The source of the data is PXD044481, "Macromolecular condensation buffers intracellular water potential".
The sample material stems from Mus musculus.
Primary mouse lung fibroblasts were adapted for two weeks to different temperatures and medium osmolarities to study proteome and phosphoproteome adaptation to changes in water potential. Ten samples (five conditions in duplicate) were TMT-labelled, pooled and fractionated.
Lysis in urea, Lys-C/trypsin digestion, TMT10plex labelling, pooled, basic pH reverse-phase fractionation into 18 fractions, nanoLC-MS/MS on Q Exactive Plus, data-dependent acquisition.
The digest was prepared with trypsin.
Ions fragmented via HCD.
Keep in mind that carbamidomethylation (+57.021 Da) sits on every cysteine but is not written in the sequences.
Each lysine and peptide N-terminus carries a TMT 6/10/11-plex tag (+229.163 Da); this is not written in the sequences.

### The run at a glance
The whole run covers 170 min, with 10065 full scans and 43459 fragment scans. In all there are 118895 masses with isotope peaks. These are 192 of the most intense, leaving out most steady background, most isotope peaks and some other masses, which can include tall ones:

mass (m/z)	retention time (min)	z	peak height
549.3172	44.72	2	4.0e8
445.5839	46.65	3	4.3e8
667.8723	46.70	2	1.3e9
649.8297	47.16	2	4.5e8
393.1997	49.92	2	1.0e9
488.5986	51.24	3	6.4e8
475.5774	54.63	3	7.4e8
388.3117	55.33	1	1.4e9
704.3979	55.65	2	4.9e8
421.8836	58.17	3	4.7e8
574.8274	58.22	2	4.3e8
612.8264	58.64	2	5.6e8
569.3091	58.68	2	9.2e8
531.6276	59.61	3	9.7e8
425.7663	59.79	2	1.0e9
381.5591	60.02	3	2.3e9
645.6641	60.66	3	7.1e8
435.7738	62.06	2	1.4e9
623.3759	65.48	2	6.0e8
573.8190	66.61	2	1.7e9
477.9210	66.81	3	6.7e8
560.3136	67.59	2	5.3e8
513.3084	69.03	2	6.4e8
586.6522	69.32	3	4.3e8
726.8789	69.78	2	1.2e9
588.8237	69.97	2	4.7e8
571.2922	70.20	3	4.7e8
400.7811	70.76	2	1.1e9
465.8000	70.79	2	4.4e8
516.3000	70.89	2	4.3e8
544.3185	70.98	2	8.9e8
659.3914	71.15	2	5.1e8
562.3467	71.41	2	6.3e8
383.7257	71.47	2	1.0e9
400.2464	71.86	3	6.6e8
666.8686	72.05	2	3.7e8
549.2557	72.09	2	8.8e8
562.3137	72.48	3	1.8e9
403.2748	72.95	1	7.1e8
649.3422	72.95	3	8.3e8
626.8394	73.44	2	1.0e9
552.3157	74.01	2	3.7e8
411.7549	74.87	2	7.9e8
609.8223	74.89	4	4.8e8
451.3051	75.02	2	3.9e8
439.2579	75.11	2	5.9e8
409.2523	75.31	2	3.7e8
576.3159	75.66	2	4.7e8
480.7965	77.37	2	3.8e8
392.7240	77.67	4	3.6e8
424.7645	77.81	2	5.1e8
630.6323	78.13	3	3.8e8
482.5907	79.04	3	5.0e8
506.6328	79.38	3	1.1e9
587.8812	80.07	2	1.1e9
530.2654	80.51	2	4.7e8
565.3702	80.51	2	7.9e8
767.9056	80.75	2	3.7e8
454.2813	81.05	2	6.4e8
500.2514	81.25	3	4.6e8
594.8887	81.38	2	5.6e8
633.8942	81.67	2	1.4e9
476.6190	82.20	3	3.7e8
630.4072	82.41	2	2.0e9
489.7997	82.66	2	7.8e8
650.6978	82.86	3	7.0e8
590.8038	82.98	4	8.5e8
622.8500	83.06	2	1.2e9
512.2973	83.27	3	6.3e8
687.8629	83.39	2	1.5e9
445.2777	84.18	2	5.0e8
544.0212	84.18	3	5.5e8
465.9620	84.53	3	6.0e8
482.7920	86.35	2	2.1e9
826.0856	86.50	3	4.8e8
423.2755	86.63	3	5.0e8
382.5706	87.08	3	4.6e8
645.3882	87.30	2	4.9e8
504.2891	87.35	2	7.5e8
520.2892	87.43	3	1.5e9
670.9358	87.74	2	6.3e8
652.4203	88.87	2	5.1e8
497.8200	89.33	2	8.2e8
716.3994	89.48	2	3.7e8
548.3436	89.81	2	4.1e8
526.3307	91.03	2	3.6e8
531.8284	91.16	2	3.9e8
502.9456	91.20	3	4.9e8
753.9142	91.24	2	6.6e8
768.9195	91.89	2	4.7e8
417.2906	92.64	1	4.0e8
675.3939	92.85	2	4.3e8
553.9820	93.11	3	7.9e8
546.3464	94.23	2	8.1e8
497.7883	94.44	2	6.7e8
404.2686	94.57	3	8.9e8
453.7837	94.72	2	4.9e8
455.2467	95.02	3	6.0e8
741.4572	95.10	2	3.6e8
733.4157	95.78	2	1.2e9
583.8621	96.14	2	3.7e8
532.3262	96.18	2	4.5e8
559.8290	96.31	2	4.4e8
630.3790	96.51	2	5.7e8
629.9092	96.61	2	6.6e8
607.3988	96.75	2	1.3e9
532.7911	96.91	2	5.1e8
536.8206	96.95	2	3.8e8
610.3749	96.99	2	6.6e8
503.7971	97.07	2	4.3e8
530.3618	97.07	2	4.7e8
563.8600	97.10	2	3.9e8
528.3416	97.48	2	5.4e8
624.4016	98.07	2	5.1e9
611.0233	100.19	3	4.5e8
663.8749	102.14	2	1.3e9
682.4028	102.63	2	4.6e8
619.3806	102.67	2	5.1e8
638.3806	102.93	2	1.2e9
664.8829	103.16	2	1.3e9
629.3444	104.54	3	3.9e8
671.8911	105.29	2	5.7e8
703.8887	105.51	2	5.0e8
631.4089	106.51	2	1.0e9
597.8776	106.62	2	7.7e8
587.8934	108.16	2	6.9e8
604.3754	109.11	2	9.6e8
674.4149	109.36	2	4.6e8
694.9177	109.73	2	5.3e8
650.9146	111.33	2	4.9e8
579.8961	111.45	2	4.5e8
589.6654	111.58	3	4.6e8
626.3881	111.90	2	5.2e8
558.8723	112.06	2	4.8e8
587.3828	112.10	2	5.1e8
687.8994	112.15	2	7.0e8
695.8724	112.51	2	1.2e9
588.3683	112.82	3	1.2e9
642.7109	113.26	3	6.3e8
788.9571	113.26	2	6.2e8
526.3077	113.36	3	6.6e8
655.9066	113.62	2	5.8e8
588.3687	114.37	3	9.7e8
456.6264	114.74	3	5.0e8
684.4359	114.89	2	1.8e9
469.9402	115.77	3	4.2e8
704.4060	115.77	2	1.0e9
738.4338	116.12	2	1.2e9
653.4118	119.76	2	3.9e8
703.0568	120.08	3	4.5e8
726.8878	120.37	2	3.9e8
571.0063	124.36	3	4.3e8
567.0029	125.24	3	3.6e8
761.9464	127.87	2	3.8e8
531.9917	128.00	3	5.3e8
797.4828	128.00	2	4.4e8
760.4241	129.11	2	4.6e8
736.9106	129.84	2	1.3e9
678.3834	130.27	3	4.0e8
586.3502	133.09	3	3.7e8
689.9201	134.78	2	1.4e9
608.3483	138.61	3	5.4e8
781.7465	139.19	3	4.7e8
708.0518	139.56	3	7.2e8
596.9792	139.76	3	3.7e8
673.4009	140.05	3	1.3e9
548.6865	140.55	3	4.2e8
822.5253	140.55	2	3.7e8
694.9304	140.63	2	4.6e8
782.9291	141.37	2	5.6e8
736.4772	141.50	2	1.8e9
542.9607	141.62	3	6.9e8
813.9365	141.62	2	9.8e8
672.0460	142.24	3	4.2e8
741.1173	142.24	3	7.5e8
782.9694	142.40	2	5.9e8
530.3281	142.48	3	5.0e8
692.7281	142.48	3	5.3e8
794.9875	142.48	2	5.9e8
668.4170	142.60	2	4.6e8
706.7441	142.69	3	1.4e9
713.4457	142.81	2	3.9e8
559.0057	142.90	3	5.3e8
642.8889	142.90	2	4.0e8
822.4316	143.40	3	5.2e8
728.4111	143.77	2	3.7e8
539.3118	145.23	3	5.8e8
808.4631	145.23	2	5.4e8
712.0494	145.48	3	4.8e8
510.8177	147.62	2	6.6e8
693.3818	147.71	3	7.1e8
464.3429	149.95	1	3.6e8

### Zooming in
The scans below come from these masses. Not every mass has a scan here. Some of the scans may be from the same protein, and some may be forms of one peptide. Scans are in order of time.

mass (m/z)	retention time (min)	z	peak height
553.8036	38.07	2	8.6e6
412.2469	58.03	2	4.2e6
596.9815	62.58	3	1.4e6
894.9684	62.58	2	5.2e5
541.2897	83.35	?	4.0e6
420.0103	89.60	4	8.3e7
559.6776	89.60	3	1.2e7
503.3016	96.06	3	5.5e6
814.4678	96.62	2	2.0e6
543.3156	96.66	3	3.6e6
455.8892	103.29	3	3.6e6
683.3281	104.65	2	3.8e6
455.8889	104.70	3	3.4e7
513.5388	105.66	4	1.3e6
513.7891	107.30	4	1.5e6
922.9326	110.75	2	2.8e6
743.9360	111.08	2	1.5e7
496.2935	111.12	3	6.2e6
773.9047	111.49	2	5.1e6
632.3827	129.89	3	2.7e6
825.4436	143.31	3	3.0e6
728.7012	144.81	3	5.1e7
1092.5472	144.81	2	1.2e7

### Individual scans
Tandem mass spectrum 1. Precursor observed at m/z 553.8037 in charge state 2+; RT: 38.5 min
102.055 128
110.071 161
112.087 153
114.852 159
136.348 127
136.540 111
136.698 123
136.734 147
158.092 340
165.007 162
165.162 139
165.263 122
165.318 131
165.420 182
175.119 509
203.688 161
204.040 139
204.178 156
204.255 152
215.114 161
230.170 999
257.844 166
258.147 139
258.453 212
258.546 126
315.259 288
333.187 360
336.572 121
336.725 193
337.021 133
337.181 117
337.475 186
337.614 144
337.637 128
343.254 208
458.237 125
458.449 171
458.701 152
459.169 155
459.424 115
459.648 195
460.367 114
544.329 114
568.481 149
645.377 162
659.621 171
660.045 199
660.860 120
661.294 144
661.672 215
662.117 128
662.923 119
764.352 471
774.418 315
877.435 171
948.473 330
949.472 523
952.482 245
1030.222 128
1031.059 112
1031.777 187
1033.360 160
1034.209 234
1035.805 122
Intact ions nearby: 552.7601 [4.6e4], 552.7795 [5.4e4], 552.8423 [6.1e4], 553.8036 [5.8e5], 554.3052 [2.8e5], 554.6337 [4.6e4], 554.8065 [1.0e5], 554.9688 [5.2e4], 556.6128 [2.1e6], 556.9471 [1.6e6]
Putative peptide: IGGSTETGR, probability 60%
Assigned peaks:
102.055 128 immonium E
110.071 161 none
112.087 153 immonium R-NH3
114.852 159 none
136.348 127 none
136.540 111 none
136.698 123 none
136.734 147 none
158.092 340 y1-NH3
165.007 162 none
165.162 139 none
165.263 122 none
165.318 131 none
165.420 182 none
175.119 509 y1
203.688 161 none
204.040 139 none
204.178 156 none
204.255 152 none
215.114 161 y2-NH3
230.170 999 intact tag
257.844 166 none
258.147 139 none
258.453 212 none
258.546 126 none
315.259 288 a1
333.187 360 y3
336.572 121 none
336.725 193 none
337.021 133 none
337.181 117 none
337.475 186 none
337.614 144 none
337.637 128 none
343.254 208 b1
458.237 125 none
458.449 171 none
458.701 152 none
459.169 155 none
459.424 115 none
459.648 195 none
460.367 114 none
544.329 114 b4
568.481 149 none
645.377 162 b5
659.621 171 none
660.045 199 none
660.860 120 none
661.294 144 none
661.672 215 none
662.117 128 none
662.923 119 none
764.352 471 y8
774.418 315 b6
877.435 171 none
948.473 330 none
949.472 523 none
952.482 245 none
1030.222 128 none
1031.059 112 none
1031.777 187 none
1033.360 160 none
1034.209 234 none
1035.805 122 none

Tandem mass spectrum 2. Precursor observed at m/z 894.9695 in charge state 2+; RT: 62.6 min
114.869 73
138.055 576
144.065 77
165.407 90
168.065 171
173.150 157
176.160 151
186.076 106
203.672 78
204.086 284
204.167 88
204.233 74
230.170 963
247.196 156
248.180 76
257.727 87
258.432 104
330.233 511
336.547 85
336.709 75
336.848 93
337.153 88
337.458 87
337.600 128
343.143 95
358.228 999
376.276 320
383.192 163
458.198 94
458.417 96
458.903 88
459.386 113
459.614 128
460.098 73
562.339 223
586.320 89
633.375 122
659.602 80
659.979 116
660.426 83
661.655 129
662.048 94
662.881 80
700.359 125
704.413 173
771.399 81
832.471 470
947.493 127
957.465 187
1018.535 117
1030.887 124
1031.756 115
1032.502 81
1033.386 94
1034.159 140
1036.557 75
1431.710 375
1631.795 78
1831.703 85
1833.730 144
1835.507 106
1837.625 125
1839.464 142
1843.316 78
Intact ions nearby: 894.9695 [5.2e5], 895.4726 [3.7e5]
Putative peptide: QPMNAADGAAAGEK, probability 99%
Assigned peaks:
114.869 73 none
138.055 576 none
144.065 77 none
165.407 90 none
168.065 171 none
173.150 157 none
176.160 151 none
186.076 106 none
203.672 78 none
204.086 284 none
204.167 88 none
204.233 74 none
230.170 963 intact tag
247.196 156 none
248.180 76 none
257.727 87 none
258.432 104 none
330.233 511 a1
336.547 85 none
336.709 75 none
336.848 93 none
337.153 88 none
337.458 87 none
337.600 128 none
343.143 95 int. PMN
358.228 999 b1
376.276 320 y1
383.192 163 none
458.198 94 none
458.417 96 none
458.903 88 none
459.386 113 none
459.614 128 none
460.098 73 none
562.339 223 y3
586.320 89 b3
633.375 122 y4
659.602 80 none
659.979 116 none
660.426 83 none
661.655 129 none
662.048 94 none
662.881 80 none
700.359 125 b4
704.413 173 y5
771.399 81 b5
832.471 470 y7
947.493 127 y8
957.465 187 b7
1018.535 117 y9
1030.887 124 none
1031.756 115 none
1032.502 81 none
1033.386 94 none
1034.159 140 none
1036.557 75 none
1431.710 375 y13
1631.795 78 none
1831.703 85 none
1833.730 144 none
1835.507 106 none
1837.625 125 none
1839.464 142 none
1843.316 78 none

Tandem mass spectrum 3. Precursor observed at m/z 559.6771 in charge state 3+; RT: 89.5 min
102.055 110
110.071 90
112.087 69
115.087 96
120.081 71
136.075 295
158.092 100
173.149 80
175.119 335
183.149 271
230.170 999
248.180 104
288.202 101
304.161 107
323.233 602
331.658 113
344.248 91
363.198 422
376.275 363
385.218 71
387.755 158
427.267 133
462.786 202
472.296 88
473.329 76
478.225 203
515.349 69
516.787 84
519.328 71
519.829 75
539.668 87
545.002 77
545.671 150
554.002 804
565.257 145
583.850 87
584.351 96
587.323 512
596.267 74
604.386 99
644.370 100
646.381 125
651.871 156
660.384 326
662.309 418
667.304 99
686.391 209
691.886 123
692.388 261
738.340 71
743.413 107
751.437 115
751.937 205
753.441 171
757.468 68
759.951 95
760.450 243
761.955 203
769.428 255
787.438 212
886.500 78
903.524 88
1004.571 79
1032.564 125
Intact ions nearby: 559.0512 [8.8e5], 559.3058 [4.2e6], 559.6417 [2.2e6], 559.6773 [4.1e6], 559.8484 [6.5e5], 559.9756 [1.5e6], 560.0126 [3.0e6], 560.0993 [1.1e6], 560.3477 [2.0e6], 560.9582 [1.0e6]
Putative peptide: RFQLEELRK, probability 90%
Assigned peaks:
102.055 110 immonium E
110.071 90 none
112.087 69 immonium R-NH3
115.087 96 none
120.081 71 immonium F
136.075 295 none
158.092 100 none
173.149 80 none
175.119 335 none
183.149 271 none
230.170 999 intact tag
248.180 104 none
288.202 101 none
304.161 107 none
323.233 602 y3++
331.658 113 none
344.248 91 none
363.198 422 none
376.275 363 y1
385.218 71 none
387.755 158 y4++
427.267 133 none
462.786 202 none
472.296 88 none
473.329 76 none
478.225 203 none
515.349 69 y2-NH3
516.787 84 b6++
519.328 71 none
519.829 75 none
539.668 87 none
545.002 77 none
545.671 150 none
554.002 804 precursor-NH3+++
565.257 145 none
583.850 87 none
584.351 96 none
587.323 512 none
596.267 74 none
604.386 99 none
644.370 100 b3-NH3
646.381 125 y8++
651.871 156 none
660.384 326 none
662.309 418 none
667.304 99 none
686.391 209 none
691.886 123 none
692.388 261 none
738.340 71 none
743.413 107 none
751.437 115 none
751.937 205 none
753.441 171 none
757.468 68 none
759.951 95 none
760.450 243 none
761.955 203 none
769.428 255 none
787.438 212 none
886.500 78 b5-NH3
903.524 88 b5
1004.571 79 a6
1032.564 125 b6

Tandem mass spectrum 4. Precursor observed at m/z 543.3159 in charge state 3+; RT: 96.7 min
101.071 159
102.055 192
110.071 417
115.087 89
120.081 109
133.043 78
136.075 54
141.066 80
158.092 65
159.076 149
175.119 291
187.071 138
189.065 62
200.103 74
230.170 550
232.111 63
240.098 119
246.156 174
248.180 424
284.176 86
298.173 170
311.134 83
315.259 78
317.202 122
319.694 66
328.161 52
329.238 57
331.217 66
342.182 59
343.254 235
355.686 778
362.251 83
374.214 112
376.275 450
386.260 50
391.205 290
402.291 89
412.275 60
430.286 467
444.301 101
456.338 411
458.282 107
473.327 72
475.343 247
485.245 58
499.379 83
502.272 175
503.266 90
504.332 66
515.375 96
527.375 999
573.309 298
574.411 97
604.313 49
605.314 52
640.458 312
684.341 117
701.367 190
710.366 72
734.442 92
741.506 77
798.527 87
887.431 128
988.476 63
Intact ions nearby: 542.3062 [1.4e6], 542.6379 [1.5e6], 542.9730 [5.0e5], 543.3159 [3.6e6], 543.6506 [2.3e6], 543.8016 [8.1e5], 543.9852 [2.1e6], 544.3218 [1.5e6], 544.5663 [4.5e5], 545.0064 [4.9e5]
Putative peptide: LLAITGEQAQQAR, probability 99%
Assigned peaks:
101.071 159 immonium Q
102.055 192 immonium E
110.071 417 none
115.087 89 none
120.081 109 none
133.043 78 none
136.075 54 none
141.066 80 none
158.092 65 y1-NH3
159.076 149 none
175.119 291 y1
187.071 138 none
189.065 62 none
200.103 74 none
230.170 550 intact tag
232.111 63 none
240.098 119 none
246.156 174 y2
248.180 424 none
284.176 86 none
298.173 170 none
311.134 83 none
315.259 78 a1
317.202 122 none
319.694 66 none
328.161 52 int. QAQ
329.238 57 none
331.217 66 none
342.182 59 none
343.254 235 b1
355.686 778 none
362.251 83 none
374.214 112 y3
376.275 450 none
386.260 50 none
391.205 290 none
402.291 89 none
412.275 60 none
430.286 467 none
444.301 101 none
456.338 411 b2
458.282 107 none
473.327 72 none
475.343 247 none
485.245 58 y4-NH3
499.379 83 a3
502.272 175 y4
503.266 90 none
504.332 66 none
515.375 96 none
527.375 999 b3
573.309 298 y5
574.411 97 none
604.313 49 none
605.314 52 none
640.458 312 b4
684.341 117 y6-NH3
701.367 190 y6
710.366 72 none
734.442 92 none
741.506 77 b5
798.527 87 b6
887.431 128 y8
988.476 63 y9

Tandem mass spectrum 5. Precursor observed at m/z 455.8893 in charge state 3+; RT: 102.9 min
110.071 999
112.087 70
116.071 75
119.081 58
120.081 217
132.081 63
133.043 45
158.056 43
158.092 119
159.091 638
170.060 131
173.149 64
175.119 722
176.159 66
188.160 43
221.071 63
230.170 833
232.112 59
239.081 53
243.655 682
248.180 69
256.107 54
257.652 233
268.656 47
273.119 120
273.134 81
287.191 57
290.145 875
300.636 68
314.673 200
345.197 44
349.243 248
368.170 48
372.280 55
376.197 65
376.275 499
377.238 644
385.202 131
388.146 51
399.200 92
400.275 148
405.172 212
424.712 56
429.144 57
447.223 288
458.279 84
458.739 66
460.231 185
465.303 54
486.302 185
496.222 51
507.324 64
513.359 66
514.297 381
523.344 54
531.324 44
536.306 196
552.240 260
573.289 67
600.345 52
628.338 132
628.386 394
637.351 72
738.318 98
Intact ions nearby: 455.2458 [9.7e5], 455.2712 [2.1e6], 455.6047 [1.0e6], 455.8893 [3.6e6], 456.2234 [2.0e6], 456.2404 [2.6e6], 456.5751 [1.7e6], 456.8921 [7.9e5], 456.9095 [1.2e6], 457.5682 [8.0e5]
Putative peptide: FHNWFDDR, probability 99%
Assigned peaks:
110.071 999 immonium H
112.087 70 immonium R-NH3
116.071 75 none
119.081 58 none
120.081 217 immonium F
132.081 63 none
133.043 45 none
158.056 43 none
158.092 119 y1-NH3
159.091 638 immonium W
170.060 131 none
173.149 64 none
175.119 722 y1
176.159 66 none
188.160 43 none
221.071 63 none
230.170 833 intact tag
232.112 59 none
239.081 53 none
243.655 682 none
248.180 69 none
256.107 54 none
257.652 233 b2++
268.656 47 none
273.119 120 y2-NH3
273.134 81 none
287.191 57 none
290.145 875 y2
300.636 68 none
314.673 200 b3++
345.197 44 none
349.243 248 a1
368.170 48 none
372.280 55 none
376.197 65 none
376.275 499 none
377.238 644 b1
385.202 131 none
388.146 51 y3-NH3
399.200 92 b4-NH3++
400.275 148 none
405.172 212 y3
424.712 56 none
429.144 57 none
447.223 288 none
458.279 84 none
458.739 66 none
460.231 185 none
465.303 54 none
486.302 185 a2
496.222 51 none
507.324 64 none
513.359 66 none
514.297 381 b2
523.344 54 none
531.324 44 none
536.306 196 none
552.240 260 y4
573.289 67 none
600.345 52 a3
628.338 132 b3
628.386 394 none
637.351 72 none
738.318 98 y5

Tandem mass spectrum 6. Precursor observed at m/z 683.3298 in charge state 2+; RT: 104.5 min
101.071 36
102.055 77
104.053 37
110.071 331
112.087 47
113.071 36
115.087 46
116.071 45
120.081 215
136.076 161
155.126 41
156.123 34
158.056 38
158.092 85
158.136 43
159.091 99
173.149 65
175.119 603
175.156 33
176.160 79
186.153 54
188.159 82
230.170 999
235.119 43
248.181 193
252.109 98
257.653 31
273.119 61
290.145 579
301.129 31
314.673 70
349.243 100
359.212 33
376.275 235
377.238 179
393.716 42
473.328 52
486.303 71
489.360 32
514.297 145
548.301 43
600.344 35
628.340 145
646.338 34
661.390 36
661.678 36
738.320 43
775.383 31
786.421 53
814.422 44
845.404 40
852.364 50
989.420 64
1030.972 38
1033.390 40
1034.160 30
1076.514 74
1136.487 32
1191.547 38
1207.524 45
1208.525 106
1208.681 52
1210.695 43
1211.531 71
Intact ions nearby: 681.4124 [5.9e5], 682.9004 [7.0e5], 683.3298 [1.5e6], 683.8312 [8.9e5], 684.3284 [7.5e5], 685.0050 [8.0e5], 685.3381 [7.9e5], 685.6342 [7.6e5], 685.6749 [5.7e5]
Same neutral mass as scan 5, in a different charge state, but 2 min later. The peaks in common include scan 5's b1, b2, b3, y1, y2 and y5.
Putative peptide: FHNWFDDR, probability 99%
Assigned peaks:
101.071 36 none
102.055 77 none
104.053 37 none
110.071 331 immonium H
112.087 47 immonium R-NH3
113.071 36 none
115.087 46 none
116.071 45 none
120.081 215 immonium F
136.076 161 none
155.126 41 none
156.123 34 none
158.056 38 none
158.092 85 y1-NH3
158.136 43 none
159.091 99 immonium W
173.149 65 none
175.119 603 y1
175.156 33 none
176.160 79 none
186.153 54 none
188.159 82 none
230.170 999 intact tag
235.119 43 none
248.181 193 none
252.109 98 int. HN
257.653 31 none
273.119 61 y2-NH3
290.145 579 y2
301.129 31 int. NW
314.673 70 none
349.243 100 a1
359.212 33 none
376.275 235 none
377.238 179 b1
393.716 42 none
473.328 52 none
486.303 71 a2
489.360 32 none
514.297 145 b2
548.301 43 none
600.344 35 a3
628.340 145 b3
646.338 34 none
661.390 36 none
661.678 36 none
738.320 43 y5
775.383 31 none
786.421 53 a4
814.422 44 b4
845.404 40 none
852.364 50 y6
989.420 64 y7
1030.972 38 none
1033.390 40 none
1034.160 30 none
1076.514 74 b6
1136.487 32 none
1191.547 38 b7
1207.524 45 none
1208.525 106 none
1208.681 52 none
1210.695 43 none
1211.531 71 none

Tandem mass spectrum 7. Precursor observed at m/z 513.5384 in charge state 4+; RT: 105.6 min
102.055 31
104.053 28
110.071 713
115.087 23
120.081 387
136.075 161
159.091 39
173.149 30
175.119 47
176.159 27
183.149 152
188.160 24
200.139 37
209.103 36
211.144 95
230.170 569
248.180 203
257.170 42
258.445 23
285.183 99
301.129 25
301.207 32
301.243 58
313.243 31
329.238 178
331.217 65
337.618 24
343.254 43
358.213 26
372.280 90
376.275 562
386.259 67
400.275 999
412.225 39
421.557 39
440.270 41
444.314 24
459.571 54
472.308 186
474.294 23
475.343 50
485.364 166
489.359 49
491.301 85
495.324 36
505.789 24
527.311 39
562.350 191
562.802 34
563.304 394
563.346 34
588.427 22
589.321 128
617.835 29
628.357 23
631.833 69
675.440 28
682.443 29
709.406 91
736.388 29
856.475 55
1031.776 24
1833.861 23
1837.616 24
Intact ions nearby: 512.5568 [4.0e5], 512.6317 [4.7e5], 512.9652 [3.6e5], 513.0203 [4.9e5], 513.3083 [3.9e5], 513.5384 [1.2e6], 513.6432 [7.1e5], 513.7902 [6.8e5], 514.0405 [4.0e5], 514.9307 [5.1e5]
Putative peptide: KYEMDHNIWK, probability 90%
Assigned peaks:
102.055 31 immonium E
104.053 28 immonium M
110.071 713 immonium H
115.087 23 none
120.081 387 none
136.075 161 immonium Y
159.091 39 immonium W
173.149 30 none
175.119 47 none
176.159 27 none
183.149 152 none
188.160 24 none
200.139 37 none
209.103 36 none
211.144 95 none
230.170 569 intact tag
248.180 203 none
257.170 42 none
258.445 23 none
285.183 99 none
301.129 25 none
301.207 32 none
301.243 58 none
313.243 31 none
329.238 178 none
331.217 65 none
337.618 24 none
343.254 43 none
358.213 26 none
372.280 90 none
376.275 562 y1
386.259 67 none
400.275 999 none
412.225 39 none
421.557 39 b6+++
440.270 41 b3++
444.314 24 none
459.571 54 b7+++
472.308 186 none
474.294 23 none
475.343 50 none
485.364 166 none
489.359 49 none
491.301 85 none
495.324 36 none
505.789 24 b4++
527.311 39 none
562.350 191 y2
562.802 34 none
563.304 394 b5++
563.346 34 none
588.427 22 none
589.321 128 none
617.835 29 none
628.357 23 none
631.833 69 b6++
675.440 28 y3
682.443 29 none
709.406 91 none
736.388 29 b8-H2O++
856.475 55 none
1031.776 24 none
1833.861 23 none
1837.616 24 none

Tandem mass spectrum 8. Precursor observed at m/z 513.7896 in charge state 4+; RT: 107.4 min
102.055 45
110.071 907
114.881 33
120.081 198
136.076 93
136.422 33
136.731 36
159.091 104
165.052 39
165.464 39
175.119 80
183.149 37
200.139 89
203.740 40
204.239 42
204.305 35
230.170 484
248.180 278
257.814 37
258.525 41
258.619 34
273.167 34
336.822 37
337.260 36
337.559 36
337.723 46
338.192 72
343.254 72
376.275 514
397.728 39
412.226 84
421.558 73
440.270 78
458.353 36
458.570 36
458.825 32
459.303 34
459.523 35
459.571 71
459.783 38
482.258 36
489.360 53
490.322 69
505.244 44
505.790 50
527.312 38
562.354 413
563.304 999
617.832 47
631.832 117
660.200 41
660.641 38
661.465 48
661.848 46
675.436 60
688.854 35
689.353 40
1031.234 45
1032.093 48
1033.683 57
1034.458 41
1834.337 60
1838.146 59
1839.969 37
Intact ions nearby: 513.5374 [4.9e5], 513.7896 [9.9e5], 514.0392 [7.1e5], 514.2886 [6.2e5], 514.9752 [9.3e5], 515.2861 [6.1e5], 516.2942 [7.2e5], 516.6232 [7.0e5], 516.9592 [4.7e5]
Putative peptide: KYEMDHNIWK at M+1, probability 99%
Assigned peaks:
102.055 45 immonium E
110.071 907 immonium H
114.881 33 none
120.081 198 none
136.076 93 immonium Y
136.422 33 none
136.731 36 none
159.091 104 immonium W
165.052 39 none
165.464 39 none
175.119 80 none
183.149 37 none
200.139 89 none
203.740 40 none
204.239 42 none
204.305 35 none
230.170 484 intact tag
248.180 278 none
257.814 37 none
258.525 41 none
258.619 34 none
273.167 34 y2-NH3++
336.822 37 none
337.260 36 none
337.559 36 none
337.723 46 none
338.192 72 none
343.254 72 none
376.275 514 y1
397.728 39 none
412.226 84 none
421.558 73 b6+++
440.270 78 b3++
458.353 36 none
458.570 36 none
458.825 32 none
459.303 34 none
459.523 35 none
459.571 71 b7+++
459.783 38 none
482.258 36 none
489.360 53 none
490.322 69 none
505.244 44 none
505.790 50 b4++
527.312 38 none
562.354 413 y2
563.304 999 b5++
617.832 47 none
631.832 117 b6++
660.200 41 none
660.641 38 none
661.465 48 none
661.848 46 none
675.436 60 y3
688.854 35 b7++
689.353 40 b7++ iso1
1031.234 45 none
1032.093 48 none
1033.683 57 none
1034.458 41 none
1834.337 60 none
1838.146 59 none
1839.969 37 none

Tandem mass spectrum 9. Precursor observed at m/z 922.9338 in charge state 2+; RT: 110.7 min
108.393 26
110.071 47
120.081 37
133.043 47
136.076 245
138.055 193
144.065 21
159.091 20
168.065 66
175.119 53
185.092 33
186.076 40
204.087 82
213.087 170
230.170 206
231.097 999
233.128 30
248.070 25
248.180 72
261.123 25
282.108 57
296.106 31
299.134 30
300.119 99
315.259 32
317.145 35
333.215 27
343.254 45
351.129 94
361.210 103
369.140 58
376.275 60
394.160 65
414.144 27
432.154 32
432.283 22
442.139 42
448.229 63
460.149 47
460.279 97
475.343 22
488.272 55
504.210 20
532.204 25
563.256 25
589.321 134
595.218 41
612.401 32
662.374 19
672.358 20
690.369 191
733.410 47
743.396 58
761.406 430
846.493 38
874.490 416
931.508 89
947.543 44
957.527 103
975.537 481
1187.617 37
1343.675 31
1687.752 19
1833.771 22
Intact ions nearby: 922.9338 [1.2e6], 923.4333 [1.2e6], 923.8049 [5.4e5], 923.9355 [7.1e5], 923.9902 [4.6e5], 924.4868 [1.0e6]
Putative peptide: LYEQEQFDDWSR, probability 90%
Assigned peaks:
108.393 26 none
110.071 47 none
120.081 37 immonium F
133.043 47 none
136.076 245 immonium Y
138.055 193 none
144.065 21 none
159.091 20 immonium W
168.065 66 none
175.119 53 y1
185.092 33 none
186.076 40 none
204.087 82 none
213.087 170 none
230.170 206 intact tag
231.097 999 none
233.128 30 none
248.070 25 none
248.180 72 none
261.123 25 none
282.108 57 none
296.106 31 none
299.134 30 none
300.119 99 none
315.259 32 a1
317.145 35 none
333.215 27 none
343.254 45 b1
351.129 94 none
361.210 103 none
369.140 58 none
376.275 60 none
394.160 65 none
414.144 27 none
432.154 32 none
432.283 22 none
442.139 42 none
448.229 63 y3
460.149 47 none
460.279 97 none
475.343 22 none
488.272 55 none
504.210 20 none
532.204 25 none
563.256 25 y4
589.321 134 none
595.218 41 none
612.401 32 none
662.374 19 none
672.358 20 none
690.369 191 none
733.410 47 none
743.396 58 none
761.406 430 none
846.493 38 none
874.490 416 none
931.508 89 none
947.543 44 none
957.527 103 none
975.537 481 none
1187.617 37 none
1343.675 31 none
1687.752 19 none
1833.771 22 none

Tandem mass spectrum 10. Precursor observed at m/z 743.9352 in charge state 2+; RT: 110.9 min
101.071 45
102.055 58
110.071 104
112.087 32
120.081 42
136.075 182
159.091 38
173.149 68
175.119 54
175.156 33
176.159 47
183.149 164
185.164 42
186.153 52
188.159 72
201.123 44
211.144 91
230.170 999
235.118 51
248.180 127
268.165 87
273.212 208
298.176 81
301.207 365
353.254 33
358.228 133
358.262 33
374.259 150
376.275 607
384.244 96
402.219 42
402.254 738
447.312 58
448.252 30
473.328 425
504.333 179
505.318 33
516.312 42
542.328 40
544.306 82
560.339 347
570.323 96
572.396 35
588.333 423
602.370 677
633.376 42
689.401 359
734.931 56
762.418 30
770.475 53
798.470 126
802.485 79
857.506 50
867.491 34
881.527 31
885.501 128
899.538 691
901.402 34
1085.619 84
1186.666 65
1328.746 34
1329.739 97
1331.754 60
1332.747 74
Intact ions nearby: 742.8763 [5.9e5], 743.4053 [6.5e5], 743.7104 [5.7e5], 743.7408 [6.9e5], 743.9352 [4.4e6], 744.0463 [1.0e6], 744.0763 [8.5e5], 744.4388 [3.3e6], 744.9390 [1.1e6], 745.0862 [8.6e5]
Putative peptide: ATWPLSPEK, probability 99%
Assigned peaks:
101.071 45 none
102.055 58 immonium E
110.071 104 none
112.087 32 none
120.081 42 none
136.075 182 none
159.091 38 immonium W
173.149 68 none
175.119 54 none
175.156 33 none
176.159 47 none
183.149 164 int. PL-CO
185.164 42 none
186.153 52 none
188.159 72 none
201.123 44 int. LS
211.144 91 int. PL
230.170 999 intact tag
235.118 51 none
248.180 127 none
268.165 87 none
273.212 208 a1
298.176 81 int. PLS
301.207 365 b1
353.254 33 none
358.228 133 none
358.262 33 y1-H2O
374.259 150 a2
376.275 607 y1
384.244 96 b2-H2O
402.219 42 none
402.254 738 b2
447.312 58 none
448.252 30 none
473.328 425 none
504.333 179 none
505.318 33 y2
516.312 42 none
542.328 40 none
544.306 82 none
560.339 347 a3
570.323 96 b3-H2O
572.396 35 none
588.333 423 b3
602.370 677 y3
633.376 42 none
689.401 359 y4
734.931 56 precursor-H2O++
762.418 30 none
770.475 53 a5
798.470 126 b5
802.485 79 y5
857.506 50 a6
867.491 34 b6-H2O
881.527 31 y6-H2O
885.501 128 b6
899.538 691 y6
901.402 34 none
1085.619 84 y7
1186.666 65 y8
1328.746 34 none
1329.739 97 none
1331.754 60 none
1332.747 74 none

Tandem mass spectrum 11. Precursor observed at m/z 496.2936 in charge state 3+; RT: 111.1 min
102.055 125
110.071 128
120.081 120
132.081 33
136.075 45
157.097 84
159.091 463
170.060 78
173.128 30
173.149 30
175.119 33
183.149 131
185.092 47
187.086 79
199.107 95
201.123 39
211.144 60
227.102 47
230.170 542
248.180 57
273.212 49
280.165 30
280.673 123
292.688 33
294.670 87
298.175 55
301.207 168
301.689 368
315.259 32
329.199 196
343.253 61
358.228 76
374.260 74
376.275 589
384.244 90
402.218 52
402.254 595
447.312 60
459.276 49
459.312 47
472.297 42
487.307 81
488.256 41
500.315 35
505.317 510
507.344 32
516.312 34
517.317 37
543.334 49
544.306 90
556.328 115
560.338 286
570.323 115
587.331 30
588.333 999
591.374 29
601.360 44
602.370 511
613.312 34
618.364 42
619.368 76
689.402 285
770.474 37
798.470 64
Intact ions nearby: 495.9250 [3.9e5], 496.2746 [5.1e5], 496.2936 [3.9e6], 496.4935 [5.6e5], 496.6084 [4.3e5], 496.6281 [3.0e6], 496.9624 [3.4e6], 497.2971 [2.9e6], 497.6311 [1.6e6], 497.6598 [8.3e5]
Same neutral mass as scan 10, in a different charge state and at about the same time. Shared peaks include scan 10's b1, b2, b3, b5, y1, y2, y3 and y4.
Putative peptide: ATWPLSPEK, probability 99%
Assigned peaks:
102.055 125 immonium E
110.071 128 none
120.081 120 none
132.081 33 none
136.075 45 none
157.097 84 int. SP-CO
159.091 463 immonium W
170.060 78 none
173.128 30 int. LS-CO
173.149 30 none
175.119 33 none
183.149 131 int. PL-CO
185.092 47 int. SP
187.086 79 none
199.107 95 int. PE-CO
201.123 39 int. LS
211.144 60 int. PL
227.102 47 int. PE
230.170 542 intact tag
248.180 57 none
273.212 49 a1
280.165 30 int. PLS-H2O
280.673 123 none
292.688 33 none
294.670 87 none
298.175 55 int. PLS
301.207 168 b1
301.689 368 y3++
315.259 32 none
329.199 196 none
343.253 61 none
358.228 76 none
374.260 74 a2
376.275 589 y1
384.244 90 b2-H2O
402.218 52 none
402.254 595 b2
447.312 60 none
459.276 49 none
459.312 47 none
472.297 42 none
487.307 81 y2-H2O
488.256 41 none
500.315 35 none
505.317 510 y2
507.344 32 none
516.312 34 none
517.317 37 none
543.334 49 none
544.306 90 none
556.328 115 none
560.338 286 a3
570.323 115 b3-H2O
587.331 30 none
588.333 999 b3
591.374 29 none
601.360 44 none
602.370 511 y3
613.312 34 none
618.364 42 none
619.368 76 none
689.402 285 y4
770.474 37 a5
798.470 64 b5

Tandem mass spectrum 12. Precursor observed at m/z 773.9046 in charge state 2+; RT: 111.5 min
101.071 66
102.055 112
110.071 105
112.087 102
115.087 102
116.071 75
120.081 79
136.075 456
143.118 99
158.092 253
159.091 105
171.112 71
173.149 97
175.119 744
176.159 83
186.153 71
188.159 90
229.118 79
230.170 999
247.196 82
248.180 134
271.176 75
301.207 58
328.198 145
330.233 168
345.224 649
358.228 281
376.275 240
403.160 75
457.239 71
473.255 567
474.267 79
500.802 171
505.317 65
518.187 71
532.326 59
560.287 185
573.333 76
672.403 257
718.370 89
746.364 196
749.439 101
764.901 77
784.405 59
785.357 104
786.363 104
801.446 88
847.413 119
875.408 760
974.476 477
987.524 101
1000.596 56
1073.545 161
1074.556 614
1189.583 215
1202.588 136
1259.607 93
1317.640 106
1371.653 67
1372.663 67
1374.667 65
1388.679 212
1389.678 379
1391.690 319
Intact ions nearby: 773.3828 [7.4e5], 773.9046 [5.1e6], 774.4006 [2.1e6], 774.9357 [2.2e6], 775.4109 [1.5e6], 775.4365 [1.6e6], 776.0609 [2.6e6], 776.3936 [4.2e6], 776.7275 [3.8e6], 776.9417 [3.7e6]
Putative peptide: QDSWEVVEGLR, probability 99%
Assigned peaks:
101.071 66 immonium Q
102.055 112 immonium E
110.071 105 none
112.087 102 immonium R-NH3
115.087 102 none
116.071 75 none
120.081 79 none
136.075 456 none
143.118 99 int. GL-CO
158.092 253 y1-NH3
159.091 105 immonium W
171.112 71 int. GL
173.149 97 none
175.119 744 y1
176.159 83 none
186.153 71 none
188.159 90 none
229.118 79 int. EV
230.170 999 intact tag
247.196 82 none
248.180 134 none
271.176 75 y2-NH3
301.207 58 none
328.198 145 y3-NH3
330.233 168 a1
345.224 649 y3
358.228 281 b1
376.275 240 none
403.160 75 int. SWE
457.239 71 y4-NH3
473.255 567 b2
474.267 79 y4
500.802 171 none
505.317 65 none
518.187 71 int. DSWE
532.326 59 none
560.287 185 b3
573.333 76 y5
672.403 257 y6
718.370 89 a4
746.364 196 b4
749.439 101 none
764.901 77 precursor-H2O++
784.405 59 none
785.357 104 none
786.363 104 none
801.446 88 y7
847.413 119 a5
875.408 760 b5
974.476 477 b6
987.524 101 y8
1000.596 56 none
1073.545 161 b7
1074.556 614 y9
1189.583 215 y10
1202.588 136 b8
1259.607 93 b9
1317.640 106 none
1371.653 67 none
1372.663 67 none
1374.667 65 none
1388.679 212 none
1389.678 379 none
1391.690 319 none

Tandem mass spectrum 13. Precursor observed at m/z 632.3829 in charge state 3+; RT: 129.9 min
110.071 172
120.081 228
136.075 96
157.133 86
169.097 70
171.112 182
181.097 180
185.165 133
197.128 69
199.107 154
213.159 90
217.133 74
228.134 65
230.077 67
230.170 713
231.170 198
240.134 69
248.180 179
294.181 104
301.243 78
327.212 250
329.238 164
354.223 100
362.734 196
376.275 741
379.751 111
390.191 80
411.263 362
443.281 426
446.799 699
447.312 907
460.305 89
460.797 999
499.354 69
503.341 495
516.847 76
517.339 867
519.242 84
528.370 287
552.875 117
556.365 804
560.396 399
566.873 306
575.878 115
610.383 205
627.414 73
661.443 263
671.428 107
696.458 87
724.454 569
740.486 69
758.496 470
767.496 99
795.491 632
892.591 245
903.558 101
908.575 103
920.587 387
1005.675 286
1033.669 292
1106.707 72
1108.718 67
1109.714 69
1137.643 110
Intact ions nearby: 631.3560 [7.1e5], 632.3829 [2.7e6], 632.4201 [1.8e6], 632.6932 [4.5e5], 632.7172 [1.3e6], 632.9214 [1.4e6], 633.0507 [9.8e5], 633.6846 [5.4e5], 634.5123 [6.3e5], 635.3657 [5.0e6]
Putative peptide: VNLPAALNDPTLAK, probability 99%
Assigned peaks:
110.071 172 none
120.081 228 none
136.075 96 none
157.133 86 none
169.097 70 none
171.112 182 none
181.097 180 none
185.165 133 none
197.128 69 none
199.107 154 none
213.159 90 none
217.133 74 none
228.134 65 none
230.077 67 none
230.170 713 intact tag
231.170 198 none
240.134 69 int. PAA
248.180 179 none
294.181 104 none
301.243 78 a1
327.212 250 none
329.238 164 b1
354.223 100 none
362.734 196 none
376.275 741 y1
379.751 111 y5++
390.191 80 none
411.263 362 none
443.281 426 b2
446.799 699 none
447.312 907 y2
460.305 89 none
460.797 999 none
499.354 69 none
503.341 495 none
516.847 76 none
517.339 867 none
519.242 84 none
528.370 287 a3
552.875 117 none
556.365 804 b3
560.396 399 y3
566.873 306 none
575.878 115 none
610.383 205 none
627.414 73 none
661.443 263 y4
671.428 107 none
696.458 87 a5
724.454 569 b5
740.486 69 y5-H2O
758.496 470 y5
767.496 99 a6
795.491 632 b6
892.591 245 none
903.558 101 none
908.575 103 b7
920.587 387 none
1005.675 286 none
1033.669 292 none
1106.707 72 none
1108.718 67 none
1109.714 69 none
1137.643 110 b9

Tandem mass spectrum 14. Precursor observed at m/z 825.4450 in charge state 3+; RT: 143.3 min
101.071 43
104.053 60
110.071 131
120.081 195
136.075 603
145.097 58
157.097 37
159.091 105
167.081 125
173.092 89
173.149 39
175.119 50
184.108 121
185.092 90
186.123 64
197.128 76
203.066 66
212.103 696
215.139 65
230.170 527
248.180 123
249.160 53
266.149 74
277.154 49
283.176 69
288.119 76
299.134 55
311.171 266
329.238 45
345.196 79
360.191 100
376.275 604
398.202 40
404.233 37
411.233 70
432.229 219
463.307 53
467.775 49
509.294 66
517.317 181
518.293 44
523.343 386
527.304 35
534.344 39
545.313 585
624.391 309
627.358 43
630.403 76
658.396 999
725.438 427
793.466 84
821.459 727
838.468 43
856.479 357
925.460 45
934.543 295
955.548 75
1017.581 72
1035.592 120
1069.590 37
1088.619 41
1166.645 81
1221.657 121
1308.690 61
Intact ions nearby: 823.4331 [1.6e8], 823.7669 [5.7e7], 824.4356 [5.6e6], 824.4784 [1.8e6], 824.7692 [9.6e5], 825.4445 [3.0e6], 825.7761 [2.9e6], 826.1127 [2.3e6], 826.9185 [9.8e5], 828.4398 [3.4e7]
Putative peptide: DSIIYLTADSPNVMTTFK, probability 99%
Assigned peaks:
101.071 43 none
104.053 60 immonium M
110.071 131 none
120.081 195 immonium F
136.075 603 immonium Y
145.097 58 int. TA-CO
157.097 37 int. SP-CO
159.091 105 none
167.081 125 int. SP-H2O
173.092 89 int. TA
173.149 39 none
175.119 50 none
184.108 121 int. PN-CO
185.092 90 int. SP
186.123 64 none
197.128 76 int. LT-H2O
203.066 66 int. DS
212.103 696 int. PN
215.139 65 int. LT
230.170 527 intact tag
248.180 123 none
249.160 53 int. IY-CO
266.149 74 none
277.154 49 int. IY
283.176 69 none
288.119 76 int. TAD
299.134 55 int. SPN
311.171 266 int. PNV
329.238 45 none
345.196 79 b1
360.191 100 none
376.275 604 y1
398.202 40 int. SPNV
404.233 37 a2
411.233 70 none
432.229 219 b2
463.307 53 none
467.775 49 none
509.294 66 none
517.317 181 a3
518.293 44 none
523.343 386 y2
527.304 35 b3-H2O
534.344 39 none
545.313 585 b3
624.391 309 y3
627.358 43 none
630.403 76 a4
658.396 999 b4
725.438 427 y4
793.466 84 a5
821.459 727 b5
838.468 43 y5-H2O
856.479 357 y5
925.460 45 none
934.543 295 b6
955.548 75 y6
1017.581 72 b7-H2O
1035.592 120 b7
1069.590 37 y7
1088.619 41 b8-H2O
1166.645 81 y8
1221.657 121 b9
1308.690 61 b10

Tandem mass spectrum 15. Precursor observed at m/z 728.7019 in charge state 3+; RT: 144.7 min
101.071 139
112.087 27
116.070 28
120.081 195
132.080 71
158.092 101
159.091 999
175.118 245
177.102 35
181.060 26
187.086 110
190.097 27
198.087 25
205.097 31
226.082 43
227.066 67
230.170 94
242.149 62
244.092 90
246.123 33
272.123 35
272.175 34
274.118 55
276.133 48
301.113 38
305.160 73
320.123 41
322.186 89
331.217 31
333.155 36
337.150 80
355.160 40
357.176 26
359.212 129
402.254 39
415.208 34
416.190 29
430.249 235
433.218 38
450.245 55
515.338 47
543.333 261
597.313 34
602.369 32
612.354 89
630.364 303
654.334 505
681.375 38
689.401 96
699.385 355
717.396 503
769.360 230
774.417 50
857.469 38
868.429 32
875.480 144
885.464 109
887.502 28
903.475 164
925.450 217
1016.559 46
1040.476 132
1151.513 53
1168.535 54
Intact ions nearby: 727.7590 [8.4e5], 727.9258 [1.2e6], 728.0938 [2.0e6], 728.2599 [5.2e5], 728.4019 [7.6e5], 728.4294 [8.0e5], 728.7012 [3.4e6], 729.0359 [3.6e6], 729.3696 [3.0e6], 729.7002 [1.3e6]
Putative peptide: EALSSWLQDGVDGFQFR, probability 99%
Assigned peaks:
101.071 139 immonium Q
112.087 27 immonium R-NH3
116.070 28 none
120.081 195 immonium F
132.080 71 none
158.092 101 y1-NH3
159.091 999 immonium W
175.118 245 y1
177.102 35 int. GF-CO
181.060 26 none
187.086 110 none
190.097 27 none
198.087 25 none
205.097 31 int. GF
226.082 43 none
227.066 67 none
230.170 94 intact tag
242.149 62 int. LQ
244.092 90 int. QD
246.123 33 int. SW-CO
272.123 35 int. DGV
272.175 34 none
274.118 55 int. SW
276.133 48 int. FQ
301.113 38 int. QDG
305.160 73 y2-NH3
320.123 41 int. DGF
322.186 89 y2
331.217 31 a1
333.155 36 int. GFQ
337.150 80 none
355.160 40 none
357.176 26 int. LQD
359.212 129 b1
402.254 39 a2
415.208 34 none
416.190 29 none
430.249 235 b2
433.218 38 y3-NH3
450.245 55 y3
515.338 47 a3
543.333 261 b3
597.313 34 y4
602.369 32 a4
612.354 89 b4-H2O
630.364 303 b4
654.334 505 y5
681.375 38 none
689.401 96 a5
699.385 355 b5-H2O
717.396 503 b5
769.360 230 y6
774.417 50 none
857.469 38 none
868.429 32 y7
875.480 144 a6
885.464 109 b6-H2O
887.502 28 none
903.475 164 b6
925.450 217 y8
1016.559 46 b7
1040.476 132 y9
1151.513 53 y10-NH3
1168.535 54 y10

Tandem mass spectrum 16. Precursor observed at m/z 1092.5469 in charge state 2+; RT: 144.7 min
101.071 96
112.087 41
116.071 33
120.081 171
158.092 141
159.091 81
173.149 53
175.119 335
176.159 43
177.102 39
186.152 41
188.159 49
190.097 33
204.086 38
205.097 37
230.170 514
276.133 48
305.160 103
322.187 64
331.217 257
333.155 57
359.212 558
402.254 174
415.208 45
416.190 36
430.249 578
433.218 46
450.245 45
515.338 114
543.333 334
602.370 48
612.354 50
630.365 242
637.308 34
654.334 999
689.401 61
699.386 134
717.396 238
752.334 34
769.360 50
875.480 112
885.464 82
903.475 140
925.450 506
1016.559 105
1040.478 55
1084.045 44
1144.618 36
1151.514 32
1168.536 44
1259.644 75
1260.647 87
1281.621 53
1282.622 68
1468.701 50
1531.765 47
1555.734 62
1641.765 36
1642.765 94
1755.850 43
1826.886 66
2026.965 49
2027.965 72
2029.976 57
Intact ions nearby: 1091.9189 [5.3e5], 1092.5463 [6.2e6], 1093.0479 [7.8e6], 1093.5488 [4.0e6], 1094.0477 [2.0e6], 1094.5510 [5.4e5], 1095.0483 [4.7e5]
Same neutral mass as scan 15, in a different charge state and at about the same time. The peaks in common include that scan's y1, y2, y3, y5, y6, y8, y9 and y10.
Putative peptide: EALSSWLQDGVDGFQFR, probability 99%
Assigned peaks:
101.071 96 immonium Q
112.087 41 immonium R-NH3
116.071 33 none
120.081 171 immonium F
158.092 141 y1-NH3
159.091 81 immonium W
173.149 53 none
175.119 335 y1
176.159 43 none
177.102 39 int. GF-CO
186.152 41 none
188.159 49 none
190.097 33 none
204.086 38 none
205.097 37 int. GF
230.170 514 intact tag
276.133 48 int. FQ
305.160 103 y2-NH3
322.187 64 y2
331.217 257 a1
333.155 57 int. GFQ
359.212 558 b1
402.254 174 a2
415.208 45 none
416.190 36 none
430.249 578 b2
433.218 46 y3-NH3
450.245 45 y3
515.338 114 a3
543.333 334 b3
602.370 48 a4
612.354 50 b4-H2O
630.365 242 b4
637.308 34 y5-NH3
654.334 999 y5
689.401 61 a5
699.386 134 b5-H2O
717.396 238 b5
752.334 34 y6-NH3
769.360 50 y6
875.480 112 a6
885.464 82 b6-H2O
903.475 140 b6
925.450 506 y8
1016.559 105 b7
1040.478 55 y9
1084.045 44 none
1144.618 36 b8
1151.514 32 y10-NH3
1168.536 44 y10
1259.644 75 b9
1260.647 87 b9 iso1
1281.621 53 y11
1282.622 68 y11 iso1
1468.701 50 none
1531.765 47 none
1555.734 62 none
1641.765 36 y14
1642.765 94 none
1755.850 43 none
1826.886 66 none
2026.965 49 none
2027.965 72 none
2029.976 57 none

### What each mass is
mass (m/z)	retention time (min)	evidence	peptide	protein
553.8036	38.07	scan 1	IGGSTETGR (uncertain)	Stt3a, if the peptide is right
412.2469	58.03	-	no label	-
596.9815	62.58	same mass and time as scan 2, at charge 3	QPMNAADGAAAGEK	Slc3a2
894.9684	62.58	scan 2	QPMNAADGAAAGEK	Slc3a2
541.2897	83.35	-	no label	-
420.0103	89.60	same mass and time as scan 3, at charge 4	RFQLEELRK	Atxn2l
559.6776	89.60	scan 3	RFQLEELRK	Atxn2l
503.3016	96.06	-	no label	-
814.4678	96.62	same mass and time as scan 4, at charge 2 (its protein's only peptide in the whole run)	LLAITGEQAQQAR	Aars2 (rests on one peptide)
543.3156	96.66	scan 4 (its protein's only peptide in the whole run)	LLAITGEQAQQAR	Aars2 (rests on one peptide)
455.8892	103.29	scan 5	FHNWFDDR	Stt3a
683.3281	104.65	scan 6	FHNWFDDR	Stt3a
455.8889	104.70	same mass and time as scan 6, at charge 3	FHNWFDDR	Stt3a
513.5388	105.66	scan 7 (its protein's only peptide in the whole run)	KYEMDHNIWK	Nup107 (rests on one peptide)
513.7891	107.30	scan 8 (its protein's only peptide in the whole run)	KYEMDHNIWK at M+1	Nup107 (rests on one peptide)
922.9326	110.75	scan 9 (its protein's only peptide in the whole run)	LYEQEQFDDWSR	Dync2h1 (rests on one peptide)
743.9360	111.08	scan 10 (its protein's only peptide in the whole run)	ATWPLSPEK	Rusf1 (rests on one peptide)
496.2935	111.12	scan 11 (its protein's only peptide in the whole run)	ATWPLSPEK	Rusf1 (rests on one peptide)
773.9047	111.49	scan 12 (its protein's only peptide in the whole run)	QDSWEVVEGLR	Osbpl3 (rests on one peptide)
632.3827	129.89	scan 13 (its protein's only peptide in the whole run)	VNLPAALNDPTLAK	Vps54 (rests on one peptide)
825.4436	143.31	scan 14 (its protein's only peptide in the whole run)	DSIIYLTADSPNVMTTFK	Trmt10c (rests on one peptide)
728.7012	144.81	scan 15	EALSSWLQDGVDGFQFR	Slc3a2
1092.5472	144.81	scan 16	EALSSWLQDGVDGFQFR	Slc3a2

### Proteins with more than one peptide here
- Scans 2, 15 and 16: 2 peptides of Amino acid transporter heavy chain SLC3A2 (Slc3a2, P10852). These scans cover residues 22-35 and 226-242 of its 526 residues.